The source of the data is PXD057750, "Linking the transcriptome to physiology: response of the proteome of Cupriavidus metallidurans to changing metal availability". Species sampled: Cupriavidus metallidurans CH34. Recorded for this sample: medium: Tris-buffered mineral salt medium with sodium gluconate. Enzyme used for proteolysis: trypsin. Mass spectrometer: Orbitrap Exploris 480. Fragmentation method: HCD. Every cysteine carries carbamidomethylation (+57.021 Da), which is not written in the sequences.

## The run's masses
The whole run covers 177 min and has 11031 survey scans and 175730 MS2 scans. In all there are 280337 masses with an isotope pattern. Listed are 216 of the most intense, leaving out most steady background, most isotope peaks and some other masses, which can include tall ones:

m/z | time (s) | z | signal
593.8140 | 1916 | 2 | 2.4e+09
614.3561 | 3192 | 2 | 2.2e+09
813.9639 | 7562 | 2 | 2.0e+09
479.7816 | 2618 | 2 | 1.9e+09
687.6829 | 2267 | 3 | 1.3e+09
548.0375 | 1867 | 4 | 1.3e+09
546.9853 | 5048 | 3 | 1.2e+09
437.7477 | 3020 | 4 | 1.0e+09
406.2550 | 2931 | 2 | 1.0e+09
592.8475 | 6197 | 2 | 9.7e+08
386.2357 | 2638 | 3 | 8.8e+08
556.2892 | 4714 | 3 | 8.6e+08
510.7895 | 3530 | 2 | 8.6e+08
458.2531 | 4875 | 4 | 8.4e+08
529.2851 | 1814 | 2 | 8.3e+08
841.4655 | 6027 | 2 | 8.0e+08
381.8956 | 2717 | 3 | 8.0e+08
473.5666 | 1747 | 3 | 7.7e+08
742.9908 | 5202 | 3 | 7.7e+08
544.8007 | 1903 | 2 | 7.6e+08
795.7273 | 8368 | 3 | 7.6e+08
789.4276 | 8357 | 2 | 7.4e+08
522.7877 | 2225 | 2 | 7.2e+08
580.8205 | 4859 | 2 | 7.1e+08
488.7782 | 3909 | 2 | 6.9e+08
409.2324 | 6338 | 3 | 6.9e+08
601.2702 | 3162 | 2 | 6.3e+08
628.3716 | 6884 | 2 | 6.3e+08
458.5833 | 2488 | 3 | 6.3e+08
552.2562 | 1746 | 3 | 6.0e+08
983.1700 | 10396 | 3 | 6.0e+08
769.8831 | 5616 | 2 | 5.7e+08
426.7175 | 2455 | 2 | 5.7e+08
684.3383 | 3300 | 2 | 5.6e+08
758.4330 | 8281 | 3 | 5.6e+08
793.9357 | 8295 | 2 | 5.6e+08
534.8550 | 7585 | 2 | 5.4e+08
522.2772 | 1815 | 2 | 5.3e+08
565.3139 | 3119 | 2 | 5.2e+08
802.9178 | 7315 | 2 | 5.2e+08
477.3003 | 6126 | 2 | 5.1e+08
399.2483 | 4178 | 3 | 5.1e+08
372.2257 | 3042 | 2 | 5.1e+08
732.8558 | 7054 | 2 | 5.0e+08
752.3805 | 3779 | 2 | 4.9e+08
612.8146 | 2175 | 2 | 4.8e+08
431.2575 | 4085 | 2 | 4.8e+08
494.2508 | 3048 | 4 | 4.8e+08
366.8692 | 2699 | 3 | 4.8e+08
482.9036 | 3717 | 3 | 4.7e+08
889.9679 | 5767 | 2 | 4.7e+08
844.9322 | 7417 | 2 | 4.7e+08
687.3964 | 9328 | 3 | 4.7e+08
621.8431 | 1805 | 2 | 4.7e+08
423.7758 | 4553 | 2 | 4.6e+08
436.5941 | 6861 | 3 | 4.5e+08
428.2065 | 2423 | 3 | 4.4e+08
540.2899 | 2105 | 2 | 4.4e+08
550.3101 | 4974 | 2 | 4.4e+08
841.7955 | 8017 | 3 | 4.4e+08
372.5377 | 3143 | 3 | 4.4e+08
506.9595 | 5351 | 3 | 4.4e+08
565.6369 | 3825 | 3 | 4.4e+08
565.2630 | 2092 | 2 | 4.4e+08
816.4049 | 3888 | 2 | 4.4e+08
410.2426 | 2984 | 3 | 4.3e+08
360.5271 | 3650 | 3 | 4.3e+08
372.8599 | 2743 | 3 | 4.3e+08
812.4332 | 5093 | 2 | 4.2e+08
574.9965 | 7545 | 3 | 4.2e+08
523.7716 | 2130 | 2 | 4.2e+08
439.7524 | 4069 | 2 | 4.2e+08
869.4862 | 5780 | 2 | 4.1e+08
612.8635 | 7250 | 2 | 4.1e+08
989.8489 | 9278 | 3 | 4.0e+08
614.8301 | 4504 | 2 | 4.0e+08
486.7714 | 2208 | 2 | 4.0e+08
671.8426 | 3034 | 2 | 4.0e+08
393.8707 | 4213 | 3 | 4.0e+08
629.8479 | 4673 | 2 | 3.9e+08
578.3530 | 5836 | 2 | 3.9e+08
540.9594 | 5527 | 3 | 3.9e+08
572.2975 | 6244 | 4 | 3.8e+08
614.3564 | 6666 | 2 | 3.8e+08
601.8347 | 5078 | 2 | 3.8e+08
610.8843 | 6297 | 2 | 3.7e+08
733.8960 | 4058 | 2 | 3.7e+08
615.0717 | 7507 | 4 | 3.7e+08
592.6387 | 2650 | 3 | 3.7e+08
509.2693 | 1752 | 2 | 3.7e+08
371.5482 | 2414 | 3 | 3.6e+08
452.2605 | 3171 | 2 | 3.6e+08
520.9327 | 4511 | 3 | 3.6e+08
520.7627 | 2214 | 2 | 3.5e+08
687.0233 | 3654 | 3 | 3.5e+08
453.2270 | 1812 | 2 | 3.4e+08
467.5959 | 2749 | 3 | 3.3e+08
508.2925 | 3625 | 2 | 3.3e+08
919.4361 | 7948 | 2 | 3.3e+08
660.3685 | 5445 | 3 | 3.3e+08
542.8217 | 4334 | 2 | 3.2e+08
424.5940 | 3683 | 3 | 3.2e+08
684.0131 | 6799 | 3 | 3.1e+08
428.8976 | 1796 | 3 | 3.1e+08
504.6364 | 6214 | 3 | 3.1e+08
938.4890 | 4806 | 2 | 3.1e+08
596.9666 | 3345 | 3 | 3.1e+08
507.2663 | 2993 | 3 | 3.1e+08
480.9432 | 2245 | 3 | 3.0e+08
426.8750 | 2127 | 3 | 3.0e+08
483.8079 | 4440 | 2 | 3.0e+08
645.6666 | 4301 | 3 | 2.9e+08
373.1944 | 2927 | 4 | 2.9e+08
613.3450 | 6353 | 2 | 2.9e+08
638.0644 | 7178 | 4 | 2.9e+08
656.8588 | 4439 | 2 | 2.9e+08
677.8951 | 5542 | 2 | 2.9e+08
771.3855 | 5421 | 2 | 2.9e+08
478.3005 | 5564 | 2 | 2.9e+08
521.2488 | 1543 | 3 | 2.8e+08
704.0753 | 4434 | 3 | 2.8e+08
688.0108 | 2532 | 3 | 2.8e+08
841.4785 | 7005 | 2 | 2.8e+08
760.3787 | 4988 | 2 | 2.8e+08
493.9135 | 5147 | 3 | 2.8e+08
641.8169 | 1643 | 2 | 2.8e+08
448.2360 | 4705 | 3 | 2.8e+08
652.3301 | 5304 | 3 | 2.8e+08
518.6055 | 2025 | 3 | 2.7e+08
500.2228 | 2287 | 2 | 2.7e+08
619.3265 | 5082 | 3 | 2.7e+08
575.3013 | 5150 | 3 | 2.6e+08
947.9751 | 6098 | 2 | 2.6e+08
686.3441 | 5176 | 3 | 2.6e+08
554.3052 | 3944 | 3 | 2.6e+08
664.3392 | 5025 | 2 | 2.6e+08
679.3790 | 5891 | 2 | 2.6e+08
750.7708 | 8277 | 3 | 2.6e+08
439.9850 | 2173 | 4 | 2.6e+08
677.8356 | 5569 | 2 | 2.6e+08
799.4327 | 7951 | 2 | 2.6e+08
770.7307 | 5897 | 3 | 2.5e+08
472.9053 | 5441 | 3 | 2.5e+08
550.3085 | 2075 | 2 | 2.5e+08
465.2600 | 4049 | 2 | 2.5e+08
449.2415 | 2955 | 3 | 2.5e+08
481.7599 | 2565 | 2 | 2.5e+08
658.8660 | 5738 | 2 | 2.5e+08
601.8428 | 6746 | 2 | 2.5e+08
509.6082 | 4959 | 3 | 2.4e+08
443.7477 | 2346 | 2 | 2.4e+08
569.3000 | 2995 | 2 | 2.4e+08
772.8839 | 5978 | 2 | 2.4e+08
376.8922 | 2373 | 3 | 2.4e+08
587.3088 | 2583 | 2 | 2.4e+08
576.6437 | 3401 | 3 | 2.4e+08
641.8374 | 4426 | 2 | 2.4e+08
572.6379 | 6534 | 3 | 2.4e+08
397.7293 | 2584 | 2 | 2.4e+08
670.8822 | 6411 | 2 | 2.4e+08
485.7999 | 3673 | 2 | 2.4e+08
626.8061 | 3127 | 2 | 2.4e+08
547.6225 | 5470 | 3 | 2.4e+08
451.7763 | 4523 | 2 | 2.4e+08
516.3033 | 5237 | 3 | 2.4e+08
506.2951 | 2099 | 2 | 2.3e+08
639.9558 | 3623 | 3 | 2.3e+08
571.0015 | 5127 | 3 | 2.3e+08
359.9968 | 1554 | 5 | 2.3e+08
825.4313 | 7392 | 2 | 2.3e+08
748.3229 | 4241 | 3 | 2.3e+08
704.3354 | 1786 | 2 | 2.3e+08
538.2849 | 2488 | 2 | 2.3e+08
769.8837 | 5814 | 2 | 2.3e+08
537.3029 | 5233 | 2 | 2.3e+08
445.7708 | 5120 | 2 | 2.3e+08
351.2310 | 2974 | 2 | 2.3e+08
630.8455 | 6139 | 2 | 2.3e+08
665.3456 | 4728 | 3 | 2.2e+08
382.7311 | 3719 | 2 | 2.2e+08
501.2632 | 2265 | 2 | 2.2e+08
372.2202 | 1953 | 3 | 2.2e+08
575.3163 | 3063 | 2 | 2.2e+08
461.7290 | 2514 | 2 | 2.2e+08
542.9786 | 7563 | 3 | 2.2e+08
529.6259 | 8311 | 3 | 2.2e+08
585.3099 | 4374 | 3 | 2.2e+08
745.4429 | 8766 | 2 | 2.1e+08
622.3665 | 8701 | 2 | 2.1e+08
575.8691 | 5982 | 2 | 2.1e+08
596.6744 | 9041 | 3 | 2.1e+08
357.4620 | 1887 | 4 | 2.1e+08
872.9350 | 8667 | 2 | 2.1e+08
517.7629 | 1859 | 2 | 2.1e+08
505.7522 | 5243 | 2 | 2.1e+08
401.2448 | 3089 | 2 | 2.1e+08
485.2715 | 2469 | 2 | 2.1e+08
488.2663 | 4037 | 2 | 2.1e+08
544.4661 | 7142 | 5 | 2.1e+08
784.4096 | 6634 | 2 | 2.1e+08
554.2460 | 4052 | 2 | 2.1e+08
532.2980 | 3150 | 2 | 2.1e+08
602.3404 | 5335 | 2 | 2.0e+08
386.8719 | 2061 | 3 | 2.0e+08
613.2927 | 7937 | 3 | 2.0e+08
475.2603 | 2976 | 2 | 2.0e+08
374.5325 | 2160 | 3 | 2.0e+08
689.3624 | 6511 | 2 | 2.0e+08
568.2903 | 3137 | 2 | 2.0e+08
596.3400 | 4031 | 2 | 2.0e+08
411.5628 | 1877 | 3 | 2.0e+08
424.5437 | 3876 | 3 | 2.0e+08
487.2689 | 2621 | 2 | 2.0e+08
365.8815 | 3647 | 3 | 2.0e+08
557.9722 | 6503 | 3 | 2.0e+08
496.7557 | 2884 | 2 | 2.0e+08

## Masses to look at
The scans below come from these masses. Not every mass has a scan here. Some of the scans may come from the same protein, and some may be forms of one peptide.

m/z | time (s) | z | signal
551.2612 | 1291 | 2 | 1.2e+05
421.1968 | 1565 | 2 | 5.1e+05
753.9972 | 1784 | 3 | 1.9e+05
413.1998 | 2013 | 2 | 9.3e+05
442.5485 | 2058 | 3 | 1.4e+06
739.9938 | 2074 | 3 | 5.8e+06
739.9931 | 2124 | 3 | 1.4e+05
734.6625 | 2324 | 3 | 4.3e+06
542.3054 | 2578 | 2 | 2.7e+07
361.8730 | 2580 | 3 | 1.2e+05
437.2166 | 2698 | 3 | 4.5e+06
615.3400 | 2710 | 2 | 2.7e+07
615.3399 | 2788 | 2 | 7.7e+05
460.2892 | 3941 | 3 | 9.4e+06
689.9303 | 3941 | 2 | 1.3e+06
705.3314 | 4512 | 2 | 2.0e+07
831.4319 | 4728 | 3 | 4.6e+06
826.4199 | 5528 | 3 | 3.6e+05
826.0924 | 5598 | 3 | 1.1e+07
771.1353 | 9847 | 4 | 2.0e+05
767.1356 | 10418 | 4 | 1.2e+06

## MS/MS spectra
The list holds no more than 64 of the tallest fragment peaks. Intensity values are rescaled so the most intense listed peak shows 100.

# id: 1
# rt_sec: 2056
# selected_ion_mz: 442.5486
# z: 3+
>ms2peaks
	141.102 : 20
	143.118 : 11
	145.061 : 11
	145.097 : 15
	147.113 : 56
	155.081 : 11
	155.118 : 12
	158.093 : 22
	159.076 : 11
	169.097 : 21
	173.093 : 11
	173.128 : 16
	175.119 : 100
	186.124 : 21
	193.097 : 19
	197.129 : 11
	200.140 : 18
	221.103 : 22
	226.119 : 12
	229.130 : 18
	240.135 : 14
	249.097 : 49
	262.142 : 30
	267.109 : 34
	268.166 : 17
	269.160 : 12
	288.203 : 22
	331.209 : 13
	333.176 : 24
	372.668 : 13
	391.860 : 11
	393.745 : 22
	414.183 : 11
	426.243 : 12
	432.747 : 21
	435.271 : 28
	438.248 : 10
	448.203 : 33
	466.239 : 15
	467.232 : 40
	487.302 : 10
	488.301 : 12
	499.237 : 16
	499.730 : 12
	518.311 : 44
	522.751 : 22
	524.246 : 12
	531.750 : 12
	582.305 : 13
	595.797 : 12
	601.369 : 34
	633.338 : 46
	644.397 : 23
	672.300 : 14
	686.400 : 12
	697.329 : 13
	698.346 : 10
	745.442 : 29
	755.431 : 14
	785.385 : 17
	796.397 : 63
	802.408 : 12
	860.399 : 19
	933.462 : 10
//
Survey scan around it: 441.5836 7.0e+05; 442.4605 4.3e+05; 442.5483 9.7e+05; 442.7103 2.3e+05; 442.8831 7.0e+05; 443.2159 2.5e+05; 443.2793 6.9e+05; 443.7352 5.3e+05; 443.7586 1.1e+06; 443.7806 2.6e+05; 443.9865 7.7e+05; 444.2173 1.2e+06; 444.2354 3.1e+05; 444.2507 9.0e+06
Candidate peptides:
1. AKEHYDM[+15.9949]FLR (confidence 99%)
Source protein: Protein GrpE (grpE, Q1LPN6)
What each peak is:
m/z 175.119: y(1)+
m/z 796.397: y(6)-CH4SO+
m/z 633.338: y(5)-CH4SO+
m/z 518.311: y(4)-CH4SO+
m/z 467.232: y(7)-CH4SO++
m/z 435.271: y(3)+
m/z 288.203: y(2)+
m/z 158.093: y(1)-NH3+
m/z 860.399: y(6)+
m/z 200.140: b(2)+
m/z 499.237: y(7)++
m/z 466.239: b(4)+
m/z 697.329: y(5)+
m/z 372.668: b(6)++
m/z 582.305: y(4)+
m/z 438.248: a(4)+
m/z 933.462: y(7)-CH4SO+

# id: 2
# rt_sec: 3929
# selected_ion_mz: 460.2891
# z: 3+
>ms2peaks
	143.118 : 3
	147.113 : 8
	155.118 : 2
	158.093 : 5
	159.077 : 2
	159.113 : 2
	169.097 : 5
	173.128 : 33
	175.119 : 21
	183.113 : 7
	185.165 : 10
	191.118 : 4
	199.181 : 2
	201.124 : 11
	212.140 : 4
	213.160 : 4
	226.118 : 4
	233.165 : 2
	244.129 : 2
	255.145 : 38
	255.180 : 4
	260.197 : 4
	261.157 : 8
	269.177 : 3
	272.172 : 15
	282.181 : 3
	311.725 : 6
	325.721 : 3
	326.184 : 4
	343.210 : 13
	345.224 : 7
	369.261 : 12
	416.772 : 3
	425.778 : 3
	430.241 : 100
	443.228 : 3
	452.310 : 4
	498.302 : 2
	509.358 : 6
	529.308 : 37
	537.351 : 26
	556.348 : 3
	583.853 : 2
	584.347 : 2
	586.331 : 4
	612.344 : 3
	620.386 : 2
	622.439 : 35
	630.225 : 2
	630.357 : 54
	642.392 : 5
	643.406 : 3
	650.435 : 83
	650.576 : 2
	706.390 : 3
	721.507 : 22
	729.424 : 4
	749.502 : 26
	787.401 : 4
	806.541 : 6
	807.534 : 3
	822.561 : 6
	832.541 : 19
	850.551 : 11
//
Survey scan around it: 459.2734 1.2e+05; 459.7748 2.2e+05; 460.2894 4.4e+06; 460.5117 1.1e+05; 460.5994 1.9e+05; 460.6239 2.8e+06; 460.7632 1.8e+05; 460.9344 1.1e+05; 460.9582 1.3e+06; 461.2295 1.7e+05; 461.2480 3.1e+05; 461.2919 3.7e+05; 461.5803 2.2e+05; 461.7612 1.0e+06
Candidate peptides:
1. VLRPALVTVSAPR (confidence 99%)
Source protein: Protein GrpE (grpE, Q1LPN6)
What each peak is:
m/z 430.241: y(4)+
m/z 650.435: b(6)+
m/z 630.357: y(6)+
m/z 255.145: y(2)-NH3+
m/z 529.308: y(5)+
m/z 622.439: a(6)+
m/z 173.128: internal VT-CO
m/z 749.502: b(7)+
m/z 537.351: b(5)+
m/z 721.507: a(7)+
m/z 175.119: y(1)+
m/z 832.541: b(8)-H2O+
m/z 272.172: y(2)+
m/z 343.210: y(3)+
m/z 369.261: b(3)+
m/z 201.124: internal VT
m/z 850.551: b(8)+
m/z 185.165: a(2)+
m/z 183.113: internal VT-H2O
m/z 822.561: a(8)+
m/z 509.358: a(5)+
m/z 169.097: internal PA
m/z 158.093: y(1)-NH3+
m/z 326.184: y(3)-NH3+
m/z 729.424: y(7)+
m/z 213.160: b(2)+
m/z 282.181: internal PAL
m/z 269.177: b(5)++
m/z 325.721: b(6)++
m/z 425.778: b(8)++
m/z 416.772: b(8)-H2O++
m/z 612.344: y(6)-H2O+
m/z 583.853: y(11)++
m/z 159.077: internal SA

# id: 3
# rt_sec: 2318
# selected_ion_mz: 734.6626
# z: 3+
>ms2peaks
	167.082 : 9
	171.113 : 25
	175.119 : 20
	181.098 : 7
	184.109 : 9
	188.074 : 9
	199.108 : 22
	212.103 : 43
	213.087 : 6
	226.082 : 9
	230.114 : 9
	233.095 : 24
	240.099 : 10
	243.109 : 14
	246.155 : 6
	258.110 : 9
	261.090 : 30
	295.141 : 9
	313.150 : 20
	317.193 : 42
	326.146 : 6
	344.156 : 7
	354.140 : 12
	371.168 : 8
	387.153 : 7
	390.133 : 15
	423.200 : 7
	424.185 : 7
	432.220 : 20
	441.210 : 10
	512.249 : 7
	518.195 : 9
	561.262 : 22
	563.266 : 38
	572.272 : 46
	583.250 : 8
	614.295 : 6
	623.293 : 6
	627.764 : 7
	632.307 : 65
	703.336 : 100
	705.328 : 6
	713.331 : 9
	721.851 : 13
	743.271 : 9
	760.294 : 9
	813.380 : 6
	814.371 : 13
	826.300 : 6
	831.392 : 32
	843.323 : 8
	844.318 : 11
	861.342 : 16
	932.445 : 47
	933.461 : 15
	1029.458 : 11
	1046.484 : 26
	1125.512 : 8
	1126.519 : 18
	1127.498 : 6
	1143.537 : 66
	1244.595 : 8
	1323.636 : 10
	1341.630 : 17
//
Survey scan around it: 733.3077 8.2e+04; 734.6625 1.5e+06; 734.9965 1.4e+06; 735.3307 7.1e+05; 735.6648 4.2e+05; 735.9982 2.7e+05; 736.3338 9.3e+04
Candidate peptides:
1. MEEQNQTPTPNTQAAEDAAR (confidence 99%)
Source protein: Protein GrpE (grpE, Q1LPN6)
What each peak is:
m/z 703.336: y(7)+
m/z 1143.537: y(11)+
m/z 632.307: y(6)+
m/z 932.445: y(9)+
m/z 572.272: y(11)++
m/z 212.103: internal PN
m/z 317.193: y(3)+
m/z 563.266: y(11)-H2O++
m/z 831.392: y(8)+
m/z 261.090: b(2)+
m/z 1046.484: y(10)+
m/z 171.113: internal TP-CO
m/z 233.095: a(2)+
m/z 561.262: y(5)+
m/z 199.108: internal TP
m/z 313.150: internal TPN
m/z 175.119: y(1)+
m/z 432.220: y(4)+
m/z 1126.519: y(11)-NH3+
m/z 1341.630: y(13)+
m/z 861.342: b(7)+
m/z 390.133: b(3)+
m/z 243.109: internal QN
m/z 814.371: y(8)-NH3+
m/z 721.851: y(14)++
m/z 1029.458: y(10)-NH3+
m/z 844.318: b(7)-NH3+
m/z 441.210: internal NQTP
m/z 1323.636: y(13)-H2O+
m/z 240.099: internal EQ-H2O
m/z 713.331: y(14)-NH3++
m/z 743.271: b(6)-NH3+
m/z 295.141: internal TPN-H2O
m/z 184.109: internal PN-CO
m/z 518.195: b(4)+
m/z 760.294: b(6)+
m/z 230.114: internal QT
m/z 258.110: internal EQ
m/z 843.323: b(7)-H2O+
m/z 371.168: internal QNQ
m/z 1244.595: y(12)+
m/z 387.153: internal EEQ
m/z 512.249: internal PNTQA
m/z 181.098: internal TP-H2O
m/z 344.156: internal NQT
m/z 813.380: y(8)-H2O+
m/z 326.146: internal NQT-H2O
m/z 614.295: y(6)-H2O+
m/z 246.155: y(2)+

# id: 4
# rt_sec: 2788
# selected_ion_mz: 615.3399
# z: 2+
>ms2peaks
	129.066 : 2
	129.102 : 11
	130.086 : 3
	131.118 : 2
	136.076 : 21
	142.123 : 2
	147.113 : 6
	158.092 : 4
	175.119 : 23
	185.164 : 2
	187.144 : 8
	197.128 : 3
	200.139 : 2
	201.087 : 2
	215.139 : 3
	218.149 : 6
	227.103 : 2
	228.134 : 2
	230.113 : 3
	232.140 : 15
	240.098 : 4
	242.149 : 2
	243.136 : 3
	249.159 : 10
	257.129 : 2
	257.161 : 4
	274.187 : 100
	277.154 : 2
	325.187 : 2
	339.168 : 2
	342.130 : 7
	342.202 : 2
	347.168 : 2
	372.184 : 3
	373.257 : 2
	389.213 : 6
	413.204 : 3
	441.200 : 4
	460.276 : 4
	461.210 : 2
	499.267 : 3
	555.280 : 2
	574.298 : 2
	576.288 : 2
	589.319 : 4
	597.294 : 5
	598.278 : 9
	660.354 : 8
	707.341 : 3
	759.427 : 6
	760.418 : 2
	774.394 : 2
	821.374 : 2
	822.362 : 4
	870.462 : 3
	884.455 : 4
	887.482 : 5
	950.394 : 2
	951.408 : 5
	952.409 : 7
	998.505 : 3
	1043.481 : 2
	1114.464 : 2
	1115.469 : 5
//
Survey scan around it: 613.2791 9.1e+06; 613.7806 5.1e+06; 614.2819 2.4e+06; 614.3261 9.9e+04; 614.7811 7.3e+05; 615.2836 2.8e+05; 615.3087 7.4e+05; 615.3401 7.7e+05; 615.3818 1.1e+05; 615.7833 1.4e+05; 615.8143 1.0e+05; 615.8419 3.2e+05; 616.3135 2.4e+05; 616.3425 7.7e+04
Candidate peptides:
1. LTQQVAELEAK (confidence 99%)
Source protein: Protein GrpE (grpE, Q1LPN6)
What each peak is:
m/z 129.102: y(1)-H2O+
m/z 660.354: y(6)+
m/z 187.144: a(2)+
m/z 759.427: y(7)+
m/z 218.149: y(2)+
m/z 147.113: y(1)+
m/z 887.482: y(8)+
m/z 589.319: y(5)+
m/z 460.276: y(4)+
m/z 870.462: y(8)-NH3+
m/z 215.139: b(2)+
m/z 499.267: y(9)-H2O++
m/z 130.086: y(1)-NH3+
m/z 998.505: y(9)-NH3+
m/z 197.128: b(2)-H2O+
m/z 325.187: b(3)-H2O+
m/z 200.139: y(2)-H2O+

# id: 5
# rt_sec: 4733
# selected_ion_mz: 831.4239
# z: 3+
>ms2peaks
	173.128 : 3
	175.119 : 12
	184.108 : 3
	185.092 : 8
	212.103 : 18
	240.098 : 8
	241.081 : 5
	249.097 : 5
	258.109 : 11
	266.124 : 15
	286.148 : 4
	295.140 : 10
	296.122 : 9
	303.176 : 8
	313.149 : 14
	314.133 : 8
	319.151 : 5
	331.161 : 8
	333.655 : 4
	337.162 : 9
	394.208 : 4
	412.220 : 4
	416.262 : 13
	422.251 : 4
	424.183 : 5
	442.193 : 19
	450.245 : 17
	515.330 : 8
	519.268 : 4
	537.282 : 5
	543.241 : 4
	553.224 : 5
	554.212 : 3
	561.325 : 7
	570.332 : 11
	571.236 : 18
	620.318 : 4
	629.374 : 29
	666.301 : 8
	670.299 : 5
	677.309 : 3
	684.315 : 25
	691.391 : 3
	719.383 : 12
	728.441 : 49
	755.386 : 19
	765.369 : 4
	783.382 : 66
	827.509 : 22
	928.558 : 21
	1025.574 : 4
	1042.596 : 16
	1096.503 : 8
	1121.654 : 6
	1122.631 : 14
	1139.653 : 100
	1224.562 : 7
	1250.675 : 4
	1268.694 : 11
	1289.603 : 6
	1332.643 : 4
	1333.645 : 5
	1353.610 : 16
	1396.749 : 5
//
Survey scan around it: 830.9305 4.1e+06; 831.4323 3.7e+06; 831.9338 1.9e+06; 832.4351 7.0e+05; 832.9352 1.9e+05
Candidate peptides:
1. HQAISM[+15.9949]VPSEQEPNTVVNVLQR (confidence 99%)
Source protein: Protein GrpE (grpE, Q1LPN6)
What each peak is:
m/z 1139.653: y(10)+
m/z 783.382: b(7)+
m/z 728.441: y(6)+
m/z 629.374: y(5)+
m/z 684.315: b(6)+
m/z 827.509: y(7)+
m/z 928.558: y(8)+
m/z 755.386: a(7)+
m/z 442.193: internal PSEQ
m/z 212.103: internal PN
m/z 571.236: internal PSEQE
m/z 450.245: b(4)+
m/z 1353.610: b(12)+
m/z 1042.596: y(9)+
m/z 266.124: b(2)+
m/z 313.149: internal PNT
m/z 1122.631: y(10)-NH3+
m/z 416.262: y(3)+
m/z 175.119: y(1)+
m/z 719.383: b(7)-CH4SO+
m/z 258.109: internal EQ
m/z 570.332: y(10)++
m/z 1268.694: y(11)+
m/z 295.140: internal PNT-H2O
m/z 296.122: internal PSE-H2O
m/z 337.162: b(3)+
m/z 185.092: internal PS
m/z 1096.503: b(10)+
m/z 240.098: internal EQ-H2O
m/z 666.301: b(6)-H2O+
m/z 515.330: y(4)+
m/z 303.176: y(2)+
m/z 314.133: internal PSE
m/z 561.325: y(10)-H2O++
m/z 1224.562: b(11)+
m/z 1289.603: b(12)-CH4SO+
m/z 1396.749: y(12)+
m/z 319.151: b(3)-H2O+
m/z 249.097: b(2)-NH3+
m/z 537.282: b(5)+
m/z 519.268: b(5)-H2O+
m/z 333.655: b(6)-H2O++
m/z 765.369: b(7)-H2O+
m/z 620.318: b(6)-CH4SO+
m/z 1025.574: y(9)-NH3+
m/z 1250.675: y(11)-H2O+
m/z 422.251: a(4)+
m/z 286.148: y(2)-NH3+
m/z 412.220: internal PNTV
m/z 184.108: internal PN-CO
m/z 677.309: b(12)++

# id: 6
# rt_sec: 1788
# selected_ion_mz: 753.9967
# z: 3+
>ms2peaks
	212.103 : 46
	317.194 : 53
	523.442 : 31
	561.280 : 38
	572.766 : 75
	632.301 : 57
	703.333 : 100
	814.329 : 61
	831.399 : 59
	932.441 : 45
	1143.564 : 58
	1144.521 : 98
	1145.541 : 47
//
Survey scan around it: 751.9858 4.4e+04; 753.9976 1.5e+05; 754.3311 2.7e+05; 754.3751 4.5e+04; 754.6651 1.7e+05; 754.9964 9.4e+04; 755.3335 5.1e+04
Compared with scan 3, the neutral mass is about 58.00 Da heavier. The peaks in common include that scan's y(3)+, y(6)+, y(7)+, y(8)+ and y(9)+.
Candidate peptides:
1. [+42.0106]-M[+15.9949]EEQNQTPTPNTQAAEDAAR (confidence 90%)
Source protein: Protein GrpE (grpE, Q1LPN6)
What each peak is:
m/z 703.333: y(7)+
m/z 831.399: y(8)+
m/z 632.301: y(6)+
m/z 317.194: y(3)+
m/z 212.103: internal PN
m/z 932.441: y(9)+

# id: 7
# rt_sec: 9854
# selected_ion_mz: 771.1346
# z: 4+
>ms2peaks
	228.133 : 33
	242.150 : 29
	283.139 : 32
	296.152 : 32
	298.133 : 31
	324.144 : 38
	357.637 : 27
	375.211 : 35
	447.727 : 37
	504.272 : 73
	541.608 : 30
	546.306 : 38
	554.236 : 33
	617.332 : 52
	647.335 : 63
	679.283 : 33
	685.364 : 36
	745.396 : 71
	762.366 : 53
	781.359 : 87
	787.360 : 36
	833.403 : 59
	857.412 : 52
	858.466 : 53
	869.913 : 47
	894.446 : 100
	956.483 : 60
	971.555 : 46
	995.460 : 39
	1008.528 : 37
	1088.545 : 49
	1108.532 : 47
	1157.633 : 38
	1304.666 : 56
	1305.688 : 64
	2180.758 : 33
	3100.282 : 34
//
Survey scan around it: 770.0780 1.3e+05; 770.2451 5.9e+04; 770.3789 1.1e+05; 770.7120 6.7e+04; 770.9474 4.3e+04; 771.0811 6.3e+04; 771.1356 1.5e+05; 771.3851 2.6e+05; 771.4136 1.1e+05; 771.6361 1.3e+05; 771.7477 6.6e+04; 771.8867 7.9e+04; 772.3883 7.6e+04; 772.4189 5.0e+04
Candidate peptides:
1. FAIESFADNLVPVM[+15.9949]DSLQAALADGTGDLGK (confidence 60%)
2. anything else (confidence 40%)
Source protein: Protein GrpE (grpE, Q1LPN6), if the peptide is right
What each peak is:
m/z 647.335: y(7)+
m/z 833.403: y(9)+
m/z 1304.666: b(12)+
m/z 762.366: y(8)+
m/z 1088.545: y(12)+
m/z 1108.532: b(10)+
m/z 995.460: b(9)+

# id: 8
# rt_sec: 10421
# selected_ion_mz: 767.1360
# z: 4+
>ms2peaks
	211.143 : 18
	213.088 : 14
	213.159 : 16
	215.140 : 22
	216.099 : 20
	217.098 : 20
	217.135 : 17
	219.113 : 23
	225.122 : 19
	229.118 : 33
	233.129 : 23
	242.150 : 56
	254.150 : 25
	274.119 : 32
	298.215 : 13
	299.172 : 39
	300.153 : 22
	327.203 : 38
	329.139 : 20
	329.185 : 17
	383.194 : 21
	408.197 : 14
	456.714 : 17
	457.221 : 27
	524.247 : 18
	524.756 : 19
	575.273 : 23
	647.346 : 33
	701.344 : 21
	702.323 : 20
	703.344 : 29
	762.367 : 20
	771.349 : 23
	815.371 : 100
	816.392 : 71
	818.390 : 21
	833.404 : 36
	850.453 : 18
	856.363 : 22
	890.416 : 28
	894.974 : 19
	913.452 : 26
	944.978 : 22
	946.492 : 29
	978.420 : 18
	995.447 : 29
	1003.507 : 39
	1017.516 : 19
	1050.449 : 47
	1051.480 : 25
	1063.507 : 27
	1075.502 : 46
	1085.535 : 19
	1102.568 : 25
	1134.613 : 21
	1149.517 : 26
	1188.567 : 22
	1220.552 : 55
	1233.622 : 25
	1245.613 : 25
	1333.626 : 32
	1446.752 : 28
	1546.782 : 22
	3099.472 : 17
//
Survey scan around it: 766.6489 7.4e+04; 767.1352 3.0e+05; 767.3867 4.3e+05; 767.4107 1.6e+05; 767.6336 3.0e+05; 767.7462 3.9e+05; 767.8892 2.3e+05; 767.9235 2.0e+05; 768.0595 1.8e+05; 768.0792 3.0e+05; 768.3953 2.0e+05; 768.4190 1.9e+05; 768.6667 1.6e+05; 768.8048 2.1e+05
Candidate peptides:
1. FAIESFADNLVPVMDSLQAALADGTGDLGK (confidence 60%)
2. anything else (confidence 40%)
Source protein: Protein GrpE (grpE, Q1LPN6), if the peptide is right
What each peak is:
m/z 816.392: y(9)-NH3+
m/z 833.404: y(9)+
m/z 647.346: y(7)+
m/z 946.492: y(10)+
m/z 995.447: b(9)+
m/z 219.113: b(2)+
m/z 762.367: y(8)+
m/z 1017.516: y(11)+
m/z 978.420: b(9)-NH3+
m/z 408.197: y(9)-H2O++

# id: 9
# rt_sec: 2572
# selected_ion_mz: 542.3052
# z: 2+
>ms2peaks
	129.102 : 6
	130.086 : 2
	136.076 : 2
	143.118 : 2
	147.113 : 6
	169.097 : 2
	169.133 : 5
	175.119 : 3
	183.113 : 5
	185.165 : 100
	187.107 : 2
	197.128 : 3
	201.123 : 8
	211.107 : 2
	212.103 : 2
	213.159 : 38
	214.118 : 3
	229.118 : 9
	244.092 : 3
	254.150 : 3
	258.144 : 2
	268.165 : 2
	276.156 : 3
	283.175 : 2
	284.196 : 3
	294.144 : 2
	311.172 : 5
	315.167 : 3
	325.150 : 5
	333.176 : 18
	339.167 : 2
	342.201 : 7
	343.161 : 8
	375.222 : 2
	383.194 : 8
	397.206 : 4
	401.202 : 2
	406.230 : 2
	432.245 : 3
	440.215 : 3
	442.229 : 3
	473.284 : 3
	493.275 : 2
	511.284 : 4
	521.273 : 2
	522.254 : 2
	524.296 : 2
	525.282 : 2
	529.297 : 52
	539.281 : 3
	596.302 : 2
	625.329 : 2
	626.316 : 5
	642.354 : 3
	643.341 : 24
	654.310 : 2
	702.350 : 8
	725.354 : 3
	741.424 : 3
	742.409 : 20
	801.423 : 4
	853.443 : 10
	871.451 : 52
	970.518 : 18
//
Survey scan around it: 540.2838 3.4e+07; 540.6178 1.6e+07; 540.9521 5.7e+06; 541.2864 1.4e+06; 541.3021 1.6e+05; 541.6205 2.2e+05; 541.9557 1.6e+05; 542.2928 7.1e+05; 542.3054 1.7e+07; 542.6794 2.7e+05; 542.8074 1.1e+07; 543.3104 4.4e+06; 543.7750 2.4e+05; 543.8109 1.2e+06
Candidate peptides:
1. IVEVNPVGEK (confidence 99%)
Source protein: Protein GrpE (grpE, Q1LPN6)
What each peak is:
m/z 185.165: a(2)+
m/z 871.451: y(8)+
m/z 529.297: y(5)+
m/z 213.159: b(2)+
m/z 643.341: y(6)+
m/z 742.409: y(7)+
m/z 333.176: y(3)+
m/z 970.518: y(9)+
m/z 853.443: y(8)-H2O+
m/z 229.118: internal VE
m/z 383.194: internal PVGE
m/z 201.123: internal VE-CO
m/z 343.161: internal EVN
m/z 342.201: b(3)+
m/z 129.102: y(1)-H2O+
m/z 147.113: y(1)+
m/z 311.172: internal VNP
m/z 169.133: internal PV-CO
m/z 626.316: y(6)-NH3+
m/z 325.150: internal EVN-H2O
m/z 511.284: y(5)-H2O+
m/z 442.229: internal VEVN
m/z 254.150: internal PVG
m/z 214.118: internal VN
m/z 440.215: internal EVNP
m/z 197.128: internal PV
m/z 432.245: y(4)+
m/z 276.156: y(2)+
m/z 315.167: y(3)-H2O+
m/z 130.086: y(1)-NH3+
m/z 212.103: internal NP
m/z 211.107: internal VE-H2O
m/z 258.144: y(2)-H2O+
m/z 625.329: y(6)-H2O+
Another precursor seems to contribute: IVAVGGDGGAIR, 2+, precursor 542.81. Ions: y(1)+ 175.119, b(3)+ 284.196, y(5)+ 473.284, y(8)+ 702.350, y(9)+ 801.423

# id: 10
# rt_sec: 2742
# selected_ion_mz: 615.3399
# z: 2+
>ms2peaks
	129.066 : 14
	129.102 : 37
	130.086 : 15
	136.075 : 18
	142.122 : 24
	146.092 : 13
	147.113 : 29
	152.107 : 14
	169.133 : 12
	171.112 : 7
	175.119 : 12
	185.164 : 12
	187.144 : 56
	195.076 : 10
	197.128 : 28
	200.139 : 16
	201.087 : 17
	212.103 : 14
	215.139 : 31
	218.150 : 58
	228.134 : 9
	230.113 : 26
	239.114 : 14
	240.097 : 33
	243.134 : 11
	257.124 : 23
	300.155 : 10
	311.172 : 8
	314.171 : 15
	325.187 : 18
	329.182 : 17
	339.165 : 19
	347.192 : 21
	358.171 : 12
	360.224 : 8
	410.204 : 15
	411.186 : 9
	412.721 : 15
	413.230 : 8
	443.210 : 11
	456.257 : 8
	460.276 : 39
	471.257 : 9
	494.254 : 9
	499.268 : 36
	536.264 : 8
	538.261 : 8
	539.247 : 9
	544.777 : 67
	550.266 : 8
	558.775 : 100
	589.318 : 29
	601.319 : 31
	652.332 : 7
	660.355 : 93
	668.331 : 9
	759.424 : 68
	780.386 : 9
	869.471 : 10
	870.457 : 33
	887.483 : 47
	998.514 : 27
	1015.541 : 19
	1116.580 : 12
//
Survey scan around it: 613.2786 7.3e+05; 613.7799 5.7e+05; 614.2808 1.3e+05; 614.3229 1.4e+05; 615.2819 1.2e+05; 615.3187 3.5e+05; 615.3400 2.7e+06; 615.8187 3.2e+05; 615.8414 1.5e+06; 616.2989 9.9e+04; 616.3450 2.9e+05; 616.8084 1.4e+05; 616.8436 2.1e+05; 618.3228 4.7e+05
Same precursor as scan 4. Shared peaks include scan 4's b(2)+, y(1)+, y(2)+, y(4)+, y(5)+, y(6)+, y(7)+ and y(8)+.
Candidate peptides:
1. LTQQVAELEAK (confidence 99%)
Source protein: Protein GrpE (grpE, Q1LPN6)
What each peak is:
m/z 660.355: y(6)+
m/z 759.424: y(7)+
m/z 218.150: y(2)+
m/z 187.144: a(2)+
m/z 887.483: y(8)+
m/z 460.276: y(4)+
m/z 129.102: y(1)-H2O+
m/z 499.268: y(9)-H2O++
m/z 870.457: y(8)-NH3+
m/z 215.139: b(2)+
m/z 589.318: y(5)+
m/z 147.113: y(1)+
m/z 197.128: b(2)-H2O+
m/z 998.514: y(9)-NH3+
m/z 230.113: internal TQ
m/z 257.124: internal QQ
m/z 347.192: y(3)+
m/z 1015.541: y(9)+
m/z 325.187: b(3)-H2O+
m/z 329.182: y(3)-H2O+
m/z 201.087: internal AE
m/z 200.139: y(2)-H2O+
m/z 130.086: y(1)-NH3+
m/z 314.171: internal AEL
m/z 212.103: internal TQ-H2O
m/z 358.171: internal TQQ
m/z 1116.580: y(10)+
m/z 443.210: internal AELE
m/z 243.134: internal EL
m/z 300.155: internal VAE
m/z 869.471: y(8)-H2O+
m/z 471.257: b(4)+
m/z 228.134: internal QV
m/z 171.112: internal VA

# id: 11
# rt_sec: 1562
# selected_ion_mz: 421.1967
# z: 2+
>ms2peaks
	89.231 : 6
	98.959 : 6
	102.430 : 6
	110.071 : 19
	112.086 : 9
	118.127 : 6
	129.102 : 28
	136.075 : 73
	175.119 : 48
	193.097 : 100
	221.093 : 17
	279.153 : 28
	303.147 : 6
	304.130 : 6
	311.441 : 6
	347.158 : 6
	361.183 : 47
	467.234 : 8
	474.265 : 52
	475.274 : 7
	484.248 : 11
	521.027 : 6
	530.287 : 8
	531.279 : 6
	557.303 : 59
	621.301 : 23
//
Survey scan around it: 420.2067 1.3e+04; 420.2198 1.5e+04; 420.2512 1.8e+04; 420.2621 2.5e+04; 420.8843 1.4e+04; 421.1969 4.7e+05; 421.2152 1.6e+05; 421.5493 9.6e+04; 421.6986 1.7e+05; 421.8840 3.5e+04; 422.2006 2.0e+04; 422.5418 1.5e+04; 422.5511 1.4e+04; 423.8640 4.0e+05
Candidate peptides:
1. GYM[+15.9949]IADR (confidence 98%)
Source protein: Protein GrpE (grpE, Q1LPN6)
What each peak is:
m/z 193.097: a(2)+
m/z 136.075: immonium Y
m/z 557.303: y(5)-CH4SO+
m/z 474.265: y(4)+
m/z 175.119: y(1)+
m/z 361.183: y(3)+
m/z 621.301: y(5)+
m/z 221.093: b(2)+
m/z 112.086: immonium R-NH3
m/z 304.130: b(3)-CH4SO+

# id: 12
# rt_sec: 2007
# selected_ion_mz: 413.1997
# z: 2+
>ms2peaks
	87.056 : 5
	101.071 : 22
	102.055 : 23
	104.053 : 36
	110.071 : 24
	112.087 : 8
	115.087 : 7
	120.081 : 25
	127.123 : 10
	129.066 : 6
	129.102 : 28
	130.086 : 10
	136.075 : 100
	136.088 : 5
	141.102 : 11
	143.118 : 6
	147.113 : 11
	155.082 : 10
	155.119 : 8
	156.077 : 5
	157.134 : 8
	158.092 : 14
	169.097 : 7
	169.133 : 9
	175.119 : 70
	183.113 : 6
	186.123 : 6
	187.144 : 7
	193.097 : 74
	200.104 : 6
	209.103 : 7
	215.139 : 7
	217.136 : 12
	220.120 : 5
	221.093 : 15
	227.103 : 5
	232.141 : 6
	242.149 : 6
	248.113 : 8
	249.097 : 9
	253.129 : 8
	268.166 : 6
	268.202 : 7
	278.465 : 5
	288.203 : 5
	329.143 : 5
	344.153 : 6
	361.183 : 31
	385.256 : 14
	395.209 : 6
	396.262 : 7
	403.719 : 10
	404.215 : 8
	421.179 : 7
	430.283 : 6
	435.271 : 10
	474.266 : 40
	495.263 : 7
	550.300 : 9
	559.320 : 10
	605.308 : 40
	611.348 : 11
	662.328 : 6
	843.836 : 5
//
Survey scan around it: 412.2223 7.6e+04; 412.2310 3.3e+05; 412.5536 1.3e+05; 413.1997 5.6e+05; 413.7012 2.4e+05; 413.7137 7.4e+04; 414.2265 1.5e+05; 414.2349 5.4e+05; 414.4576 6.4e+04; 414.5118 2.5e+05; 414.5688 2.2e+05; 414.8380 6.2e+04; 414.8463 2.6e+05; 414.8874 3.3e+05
Relative to scan 11, this peptide measures about 15.99 Da lighter. Recurring here: scan 11's b(2)+, y(1)+, y(3)+ and y(4)+. Shifted by that mass: scan 11's y(5)+ to 605.308.
Candidate peptides:
1. GYMIADR (confidence 85%)
2. anything else (confidence 15%)
Source protein: Protein GrpE (grpE, Q1LPN6)
What each peak is:
m/z 136.075: immonium Y
m/z 193.097: a(2)+
m/z 175.119: y(1)+
m/z 474.266: y(4)+
m/z 605.308: y(5)+
m/z 104.053: immonium M
m/z 361.183: y(3)+
m/z 221.093: b(2)+
m/z 158.092: y(1)-NH3+
m/z 112.087: immonium R-NH3
m/z 344.153: y(3)-NH3+

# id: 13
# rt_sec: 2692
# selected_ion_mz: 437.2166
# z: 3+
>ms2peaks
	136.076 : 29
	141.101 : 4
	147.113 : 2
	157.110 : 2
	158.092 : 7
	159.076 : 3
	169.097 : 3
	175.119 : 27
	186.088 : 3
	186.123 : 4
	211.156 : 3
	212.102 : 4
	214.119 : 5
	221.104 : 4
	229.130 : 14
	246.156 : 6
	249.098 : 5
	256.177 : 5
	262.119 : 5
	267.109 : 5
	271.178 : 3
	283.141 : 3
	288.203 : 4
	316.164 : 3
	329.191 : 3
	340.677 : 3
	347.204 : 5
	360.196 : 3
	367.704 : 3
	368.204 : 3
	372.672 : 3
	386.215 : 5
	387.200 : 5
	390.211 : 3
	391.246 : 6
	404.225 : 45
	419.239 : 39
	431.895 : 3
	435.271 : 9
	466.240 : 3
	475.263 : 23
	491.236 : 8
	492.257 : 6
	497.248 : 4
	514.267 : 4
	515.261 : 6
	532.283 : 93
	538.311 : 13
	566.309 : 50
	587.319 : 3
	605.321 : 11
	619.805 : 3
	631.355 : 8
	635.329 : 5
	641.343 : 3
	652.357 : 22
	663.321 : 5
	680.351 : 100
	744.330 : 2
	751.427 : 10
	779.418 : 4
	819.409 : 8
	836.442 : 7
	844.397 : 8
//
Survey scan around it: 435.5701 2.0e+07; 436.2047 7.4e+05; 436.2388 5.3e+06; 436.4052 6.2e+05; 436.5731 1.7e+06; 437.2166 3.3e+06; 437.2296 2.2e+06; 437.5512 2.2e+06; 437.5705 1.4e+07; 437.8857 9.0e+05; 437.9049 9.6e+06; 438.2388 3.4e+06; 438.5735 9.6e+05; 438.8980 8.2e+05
Against scan 1, the neutral mass is about 16.00 Da lighter. Shared peaks include that scan's b(4)+, b(6)++, y(1)+, y(2)+ and y(3)+. Moved by the same mass, divided by the ion's charge: that scan's y(4)+ to 566.309, y(6)+ to 844.397, y(7)++ to 491.236.
Candidate peptides:
1. AKEHYDMFLR (confidence 99%)
Source protein: Protein GrpE (grpE, Q1LPN6)
What each peak is:
m/z 566.309: y(4)+
m/z 136.076: immonium Y
m/z 175.119: y(1)+
m/z 435.271: y(3)+
m/z 844.397: y(6)+
m/z 491.236: y(7)++
m/z 158.092: y(1)-NH3+
m/z 663.321: y(5)-H2O+
m/z 288.203: y(2)+
m/z 466.240: b(4)+
m/z 619.805: y(9)++
m/z 271.178: y(2)-NH3+
m/z 372.672: b(6)++
m/z 744.330: b(6)+
m/z 157.110: y(1)-H2O+

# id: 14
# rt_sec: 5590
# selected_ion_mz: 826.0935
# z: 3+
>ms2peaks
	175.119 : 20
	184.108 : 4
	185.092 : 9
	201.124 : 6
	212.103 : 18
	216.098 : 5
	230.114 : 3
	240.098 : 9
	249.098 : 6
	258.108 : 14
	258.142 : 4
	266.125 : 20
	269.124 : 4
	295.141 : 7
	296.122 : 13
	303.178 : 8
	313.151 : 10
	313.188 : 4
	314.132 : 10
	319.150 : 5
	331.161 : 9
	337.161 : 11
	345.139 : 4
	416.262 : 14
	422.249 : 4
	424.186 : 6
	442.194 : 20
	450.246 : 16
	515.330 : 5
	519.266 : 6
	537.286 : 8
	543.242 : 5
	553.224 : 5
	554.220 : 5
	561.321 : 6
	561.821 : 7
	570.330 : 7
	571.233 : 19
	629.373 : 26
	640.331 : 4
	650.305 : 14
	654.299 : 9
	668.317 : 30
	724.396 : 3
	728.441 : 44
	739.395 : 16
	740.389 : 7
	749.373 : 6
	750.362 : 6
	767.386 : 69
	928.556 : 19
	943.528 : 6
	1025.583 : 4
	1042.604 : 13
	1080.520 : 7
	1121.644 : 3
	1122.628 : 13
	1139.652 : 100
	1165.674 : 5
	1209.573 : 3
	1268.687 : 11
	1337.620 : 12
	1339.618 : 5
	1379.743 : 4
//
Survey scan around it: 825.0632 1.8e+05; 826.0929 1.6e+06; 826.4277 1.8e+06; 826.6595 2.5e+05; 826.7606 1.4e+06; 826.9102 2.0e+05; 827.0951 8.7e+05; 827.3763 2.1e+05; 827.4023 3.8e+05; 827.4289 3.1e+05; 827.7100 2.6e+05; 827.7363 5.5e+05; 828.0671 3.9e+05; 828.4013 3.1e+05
Compared with scan 5, this peptide measures about 15.99 Da lighter. Shared peaks include scan 5's y(4)+, y(5)+, y(6)+, y(8)+, y(9)+, y(10)+, y(10)++ and y(11)+. Shifted by that mass: scan 5's b(6)+ to 668.317, b(7)+ to 767.386, b(10)+ to 1080.520, b(12)+ to 1337.620.
Candidate peptides:
1. HQAISMVPSEQEPNTVVNVLQR (confidence 99%)
Source protein: Protein GrpE (grpE, Q1LPN6)
What each peak is:
m/z 1139.652: y(10)+
m/z 767.386: b(7)+
m/z 728.441: y(6)+
m/z 668.317: b(6)+
m/z 629.373: y(5)+
m/z 442.194: internal PSEQ
m/z 175.119: y(1)+
m/z 266.125: b(2)+
m/z 928.556: y(8)+
m/z 571.233: internal PSEQE
m/z 212.103: internal PN
m/z 739.395: a(7)+
m/z 450.246: b(4)+
m/z 650.305: b(6)-H2O+
m/z 258.108: internal EQ
m/z 416.262: y(3)+
m/z 1122.628: y(10)-NH3+
m/z 1042.604: y(9)+
m/z 296.122: internal PSE-H2O
m/z 1337.620: b(12)+
m/z 1268.687: y(11)+
m/z 337.161: b(3)+
m/z 313.151: internal PNT
m/z 314.132: internal PSE
m/z 185.092: internal PS
m/z 240.098: internal EQ-H2O
m/z 303.178: y(2)+
m/z 570.330: y(10)++
m/z 561.821: y(10)-NH3++
m/z 295.141: internal PNT-H2O
m/z 1080.520: b(10)+
m/z 750.362: b(7)-NH3+
m/z 561.321: y(10)-H2O++
m/z 519.266: b(5)-H2O+
m/z 201.124: internal IS
m/z 249.098: b(2)-NH3+
m/z 749.373: b(7)-H2O+
m/z 319.150: b(3)-H2O+
m/z 515.330: y(4)+
m/z 216.098: internal NT
m/z 345.139: internal SEQ
m/z 422.249: a(4)+
m/z 184.108: internal PN-CO
m/z 313.188: internal QAI
m/z 230.114: internal EQ-CO
m/z 1121.644: y(10)-H2O+

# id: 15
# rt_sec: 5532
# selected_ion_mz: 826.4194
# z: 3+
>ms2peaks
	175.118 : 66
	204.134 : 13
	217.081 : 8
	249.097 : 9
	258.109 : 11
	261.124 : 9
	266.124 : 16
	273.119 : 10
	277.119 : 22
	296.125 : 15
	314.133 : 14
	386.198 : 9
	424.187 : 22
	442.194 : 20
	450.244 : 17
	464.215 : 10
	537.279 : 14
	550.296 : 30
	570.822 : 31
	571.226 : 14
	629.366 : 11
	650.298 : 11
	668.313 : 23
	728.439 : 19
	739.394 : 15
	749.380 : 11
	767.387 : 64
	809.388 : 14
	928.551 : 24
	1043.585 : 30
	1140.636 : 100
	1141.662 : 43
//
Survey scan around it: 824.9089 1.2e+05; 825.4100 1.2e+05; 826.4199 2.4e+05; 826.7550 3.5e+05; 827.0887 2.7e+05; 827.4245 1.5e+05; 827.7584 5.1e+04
Against scan 14, the neutral mass is about 0.98 Da heavier. The peaks in common include scan 14's b(2)+, b(4)+, b(6)+, b(7)+, y(1)+, y(5)+, y(6)+ and y(8)+. Moved by the same mass, divided by the ion's charge: scan 14's y(9)+ to 1043.585, y(10)+ to 1140.636, y(10)++ to 570.822.
Candidate peptides:
1. HQAISMVPSEQEPN[+0.9840]TVVNVLQR (confidence 90%)
Source protein: Protein GrpE (grpE, Q1LPN6)
What each peak is:
m/z 1140.636: y(10)+
m/z 175.118: y(1)+
m/z 767.387: b(7)+
m/z 570.822: y(10)++
m/z 1043.585: y(9)+
m/z 928.551: y(8)+
m/z 668.313: b(6)+
m/z 442.194: internal PSEQ
m/z 728.439: y(6)+
m/z 450.244: b(4)+
m/z 266.124: b(2)+
m/z 296.125: internal PSE-H2O
m/z 739.394: a(7)+
m/z 537.279: b(5)+
m/z 314.133: internal PSE
m/z 629.366: y(5)+
m/z 650.298: b(6)-H2O+
m/z 749.380: b(7)-H2O+
m/z 258.109: internal EQ
m/z 249.097: b(2)-NH3+
m/z 217.081: internal SE

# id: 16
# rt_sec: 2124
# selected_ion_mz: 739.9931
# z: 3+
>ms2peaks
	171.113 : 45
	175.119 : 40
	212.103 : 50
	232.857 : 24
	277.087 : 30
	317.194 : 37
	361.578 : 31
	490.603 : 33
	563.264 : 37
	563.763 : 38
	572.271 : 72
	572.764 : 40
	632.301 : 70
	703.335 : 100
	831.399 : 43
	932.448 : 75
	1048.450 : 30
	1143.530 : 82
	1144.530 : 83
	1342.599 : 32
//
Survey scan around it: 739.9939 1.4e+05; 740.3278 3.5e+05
Relative to scan 3, this peptide measures about 15.99 Da heavier. The peaks in common include scan 3's y(1)+, y(3)+, y(6)+, y(7)+, y(8)+, y(9)+, y(11)+ and y(11)++. Moved by the same mass: that scan's b(2)+ to 277.087.
Candidate peptides:
1. M[+15.9949]EEQNQTPTPNTQAAEDAAR (confidence 90%)
Source protein: Protein GrpE (grpE, Q1LPN6)
What each peak is:
m/z 703.335: y(7)+
m/z 1144.530: y(11)+ M+1
m/z 1143.530: y(11)+
m/z 932.448: y(9)+
m/z 572.271: y(11)++
m/z 632.301: y(6)+
m/z 212.103: internal PN
m/z 831.399: y(8)+
m/z 175.119: y(1)+
m/z 563.763: y(11)-NH3++
m/z 317.194: y(3)+
m/z 563.264: y(11)-H2O++
m/z 277.087: b(2)+

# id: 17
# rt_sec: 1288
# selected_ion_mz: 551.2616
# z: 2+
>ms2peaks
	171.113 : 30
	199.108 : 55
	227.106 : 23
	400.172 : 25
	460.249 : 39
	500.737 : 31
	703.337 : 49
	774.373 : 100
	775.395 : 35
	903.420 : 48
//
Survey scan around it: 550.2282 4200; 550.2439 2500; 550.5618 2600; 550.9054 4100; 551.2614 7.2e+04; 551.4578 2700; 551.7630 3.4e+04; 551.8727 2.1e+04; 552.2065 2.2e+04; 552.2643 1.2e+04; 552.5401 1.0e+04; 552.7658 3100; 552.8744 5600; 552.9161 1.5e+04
Candidate peptides:
1. TPEAGADEVGR (confidence 99%)
Source protein: Protein GrpE (grpE, Q1LPN6)
What each peak is:
m/z 774.373: y(8)+
m/z 199.108: b(2)+
m/z 703.337: y(7)+
m/z 903.420: y(9)+
m/z 460.249: y(4)+
m/z 500.737: y(10)++
m/z 171.113: a(2)+

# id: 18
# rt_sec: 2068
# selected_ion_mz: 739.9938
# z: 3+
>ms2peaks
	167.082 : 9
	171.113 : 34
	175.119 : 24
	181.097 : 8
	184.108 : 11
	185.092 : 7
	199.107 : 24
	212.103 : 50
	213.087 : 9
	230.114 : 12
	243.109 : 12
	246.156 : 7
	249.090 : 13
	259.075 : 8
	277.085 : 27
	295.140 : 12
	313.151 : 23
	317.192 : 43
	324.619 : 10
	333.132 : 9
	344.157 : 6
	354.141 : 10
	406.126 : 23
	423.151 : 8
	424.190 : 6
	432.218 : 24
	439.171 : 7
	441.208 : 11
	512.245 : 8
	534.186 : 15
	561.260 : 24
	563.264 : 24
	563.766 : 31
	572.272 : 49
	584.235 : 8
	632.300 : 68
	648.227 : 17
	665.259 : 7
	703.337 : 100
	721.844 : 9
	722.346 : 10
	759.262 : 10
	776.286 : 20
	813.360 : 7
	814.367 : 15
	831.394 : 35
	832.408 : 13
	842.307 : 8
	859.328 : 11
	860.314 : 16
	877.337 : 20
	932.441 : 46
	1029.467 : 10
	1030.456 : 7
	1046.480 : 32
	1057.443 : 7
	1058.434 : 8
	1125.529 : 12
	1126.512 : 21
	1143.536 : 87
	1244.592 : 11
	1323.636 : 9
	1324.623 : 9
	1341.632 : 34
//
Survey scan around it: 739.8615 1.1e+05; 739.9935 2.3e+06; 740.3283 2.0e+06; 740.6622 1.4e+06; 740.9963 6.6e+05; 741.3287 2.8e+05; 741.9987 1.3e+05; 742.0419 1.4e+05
Same precursor as scan 16. Shared peaks include scan 16's y(1)+, y(3)+, y(6)+, y(7)+, y(8)+, y(9)+, y(11)+ and y(11)++.
Candidate peptides:
1. M[+15.9949]EEQNQTPTPNTQAAEDAAR (confidence 99%)
Source protein: Protein GrpE (grpE, Q1LPN6)
What each peak is:
m/z 703.337: y(7)+
m/z 1143.536: y(11)+
m/z 632.300: y(6)+
m/z 212.103: internal PN
m/z 572.272: y(11)++
m/z 932.441: y(9)+
m/z 317.192: y(3)+
m/z 831.394: y(8)+
m/z 171.113: internal TP-CO
m/z 1341.632: y(13)+
m/z 1046.480: y(10)+
m/z 563.766: y(11)-NH3++
m/z 277.085: b(2)+
m/z 432.218: y(4)+
m/z 563.264: y(11)-H2O++
m/z 175.119: y(1)+
m/z 561.260: y(5)+
m/z 199.107: internal TP
m/z 313.151: internal TPN
m/z 406.126: b(3)+
m/z 1126.512: y(11)-NH3+
m/z 776.286: b(6)+
m/z 877.337: b(7)+
m/z 648.227: b(5)+
m/z 860.314: b(7)-NH3+
m/z 814.367: y(8)-NH3+
m/z 534.186: b(4)+
m/z 249.090: a(2)+
m/z 243.109: internal QN
m/z 295.140: internal TPN-H2O
m/z 1125.529: y(11)-H2O+
m/z 230.114: internal QT
m/z 1244.592: y(12)+
m/z 441.208: internal NQTP
m/z 859.328: b(7)-H2O+
m/z 184.108: internal PN-CO
m/z 1029.467: y(10)-NH3+
m/z 722.346: y(14)++ M+1
m/z 759.262: b(6)-NH3+
m/z 1324.623: y(13)-NH3+
m/z 1323.636: y(13)-H2O+
m/z 213.087: b(2)-CH4SO+
m/z 721.844: y(14)++
m/z 512.245: internal PNTQA
m/z 259.075: b(2)-H2O+
m/z 181.097: internal TP-H2O
m/z 246.156: y(2)+
m/z 344.157: internal NQT

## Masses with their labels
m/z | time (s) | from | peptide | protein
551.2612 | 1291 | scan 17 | TPEAGADEVGR | grpE
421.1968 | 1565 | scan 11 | GYM[+15.9949]IADR | grpE
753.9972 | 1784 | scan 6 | [+42.0106]-M[+15.9949]EEQNQTPTPNTQAAEDAAR | grpE
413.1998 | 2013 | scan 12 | GYMIADR | grpE
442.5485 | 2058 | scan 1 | AKEHYDM[+15.9949]FLR | grpE
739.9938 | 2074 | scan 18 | M[+15.9949]EEQNQTPTPNTQAAEDAAR | grpE
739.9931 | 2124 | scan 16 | M[+15.9949]EEQNQTPTPNTQAAEDAAR | grpE
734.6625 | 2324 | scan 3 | MEEQNQTPTPNTQAAEDAAR | grpE
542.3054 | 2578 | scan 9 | IVEVNPVGEK | grpE
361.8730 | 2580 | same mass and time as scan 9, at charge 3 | IVEVNPVGEK | grpE
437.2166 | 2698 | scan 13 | AKEHYDMFLR | grpE
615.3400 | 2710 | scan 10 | LTQQVAELEAK | grpE
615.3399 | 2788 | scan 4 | LTQQVAELEAK | grpE
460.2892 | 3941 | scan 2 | VLRPALVTVSAPR | grpE
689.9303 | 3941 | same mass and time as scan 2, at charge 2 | VLRPALVTVSAPR | grpE
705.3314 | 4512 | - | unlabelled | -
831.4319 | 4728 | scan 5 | HQAISM[+15.9949]VPSEQEPNTVVNVLQR | grpE
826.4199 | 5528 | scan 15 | HQAISMVPSEQEPN[+0.9840]TVVNVLQR | grpE
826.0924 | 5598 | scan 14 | HQAISMVPSEQEPNTVVNVLQR | grpE
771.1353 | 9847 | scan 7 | FAIESFADNLVPVM[+15.9949]DSLQAALADGTGDLGK (uncertain) | grpE, if the peptide is right
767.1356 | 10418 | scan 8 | FAIESFADNLVPVMDSLQAALADGTGDLGK (uncertain) | grpE, if the peptide is right

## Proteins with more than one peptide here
- Scans 1, 2, 3, 4, 5, 6, 9, 10, 11, 12, 13, 14, 15, 16, 17 and 18: 8 peptides of Protein GrpE (grpE, Q1LPN6). These scans cover residues 1-52, 124-133 and 139-180 of its 180 residues. Scans 7 and 8 may belong here too.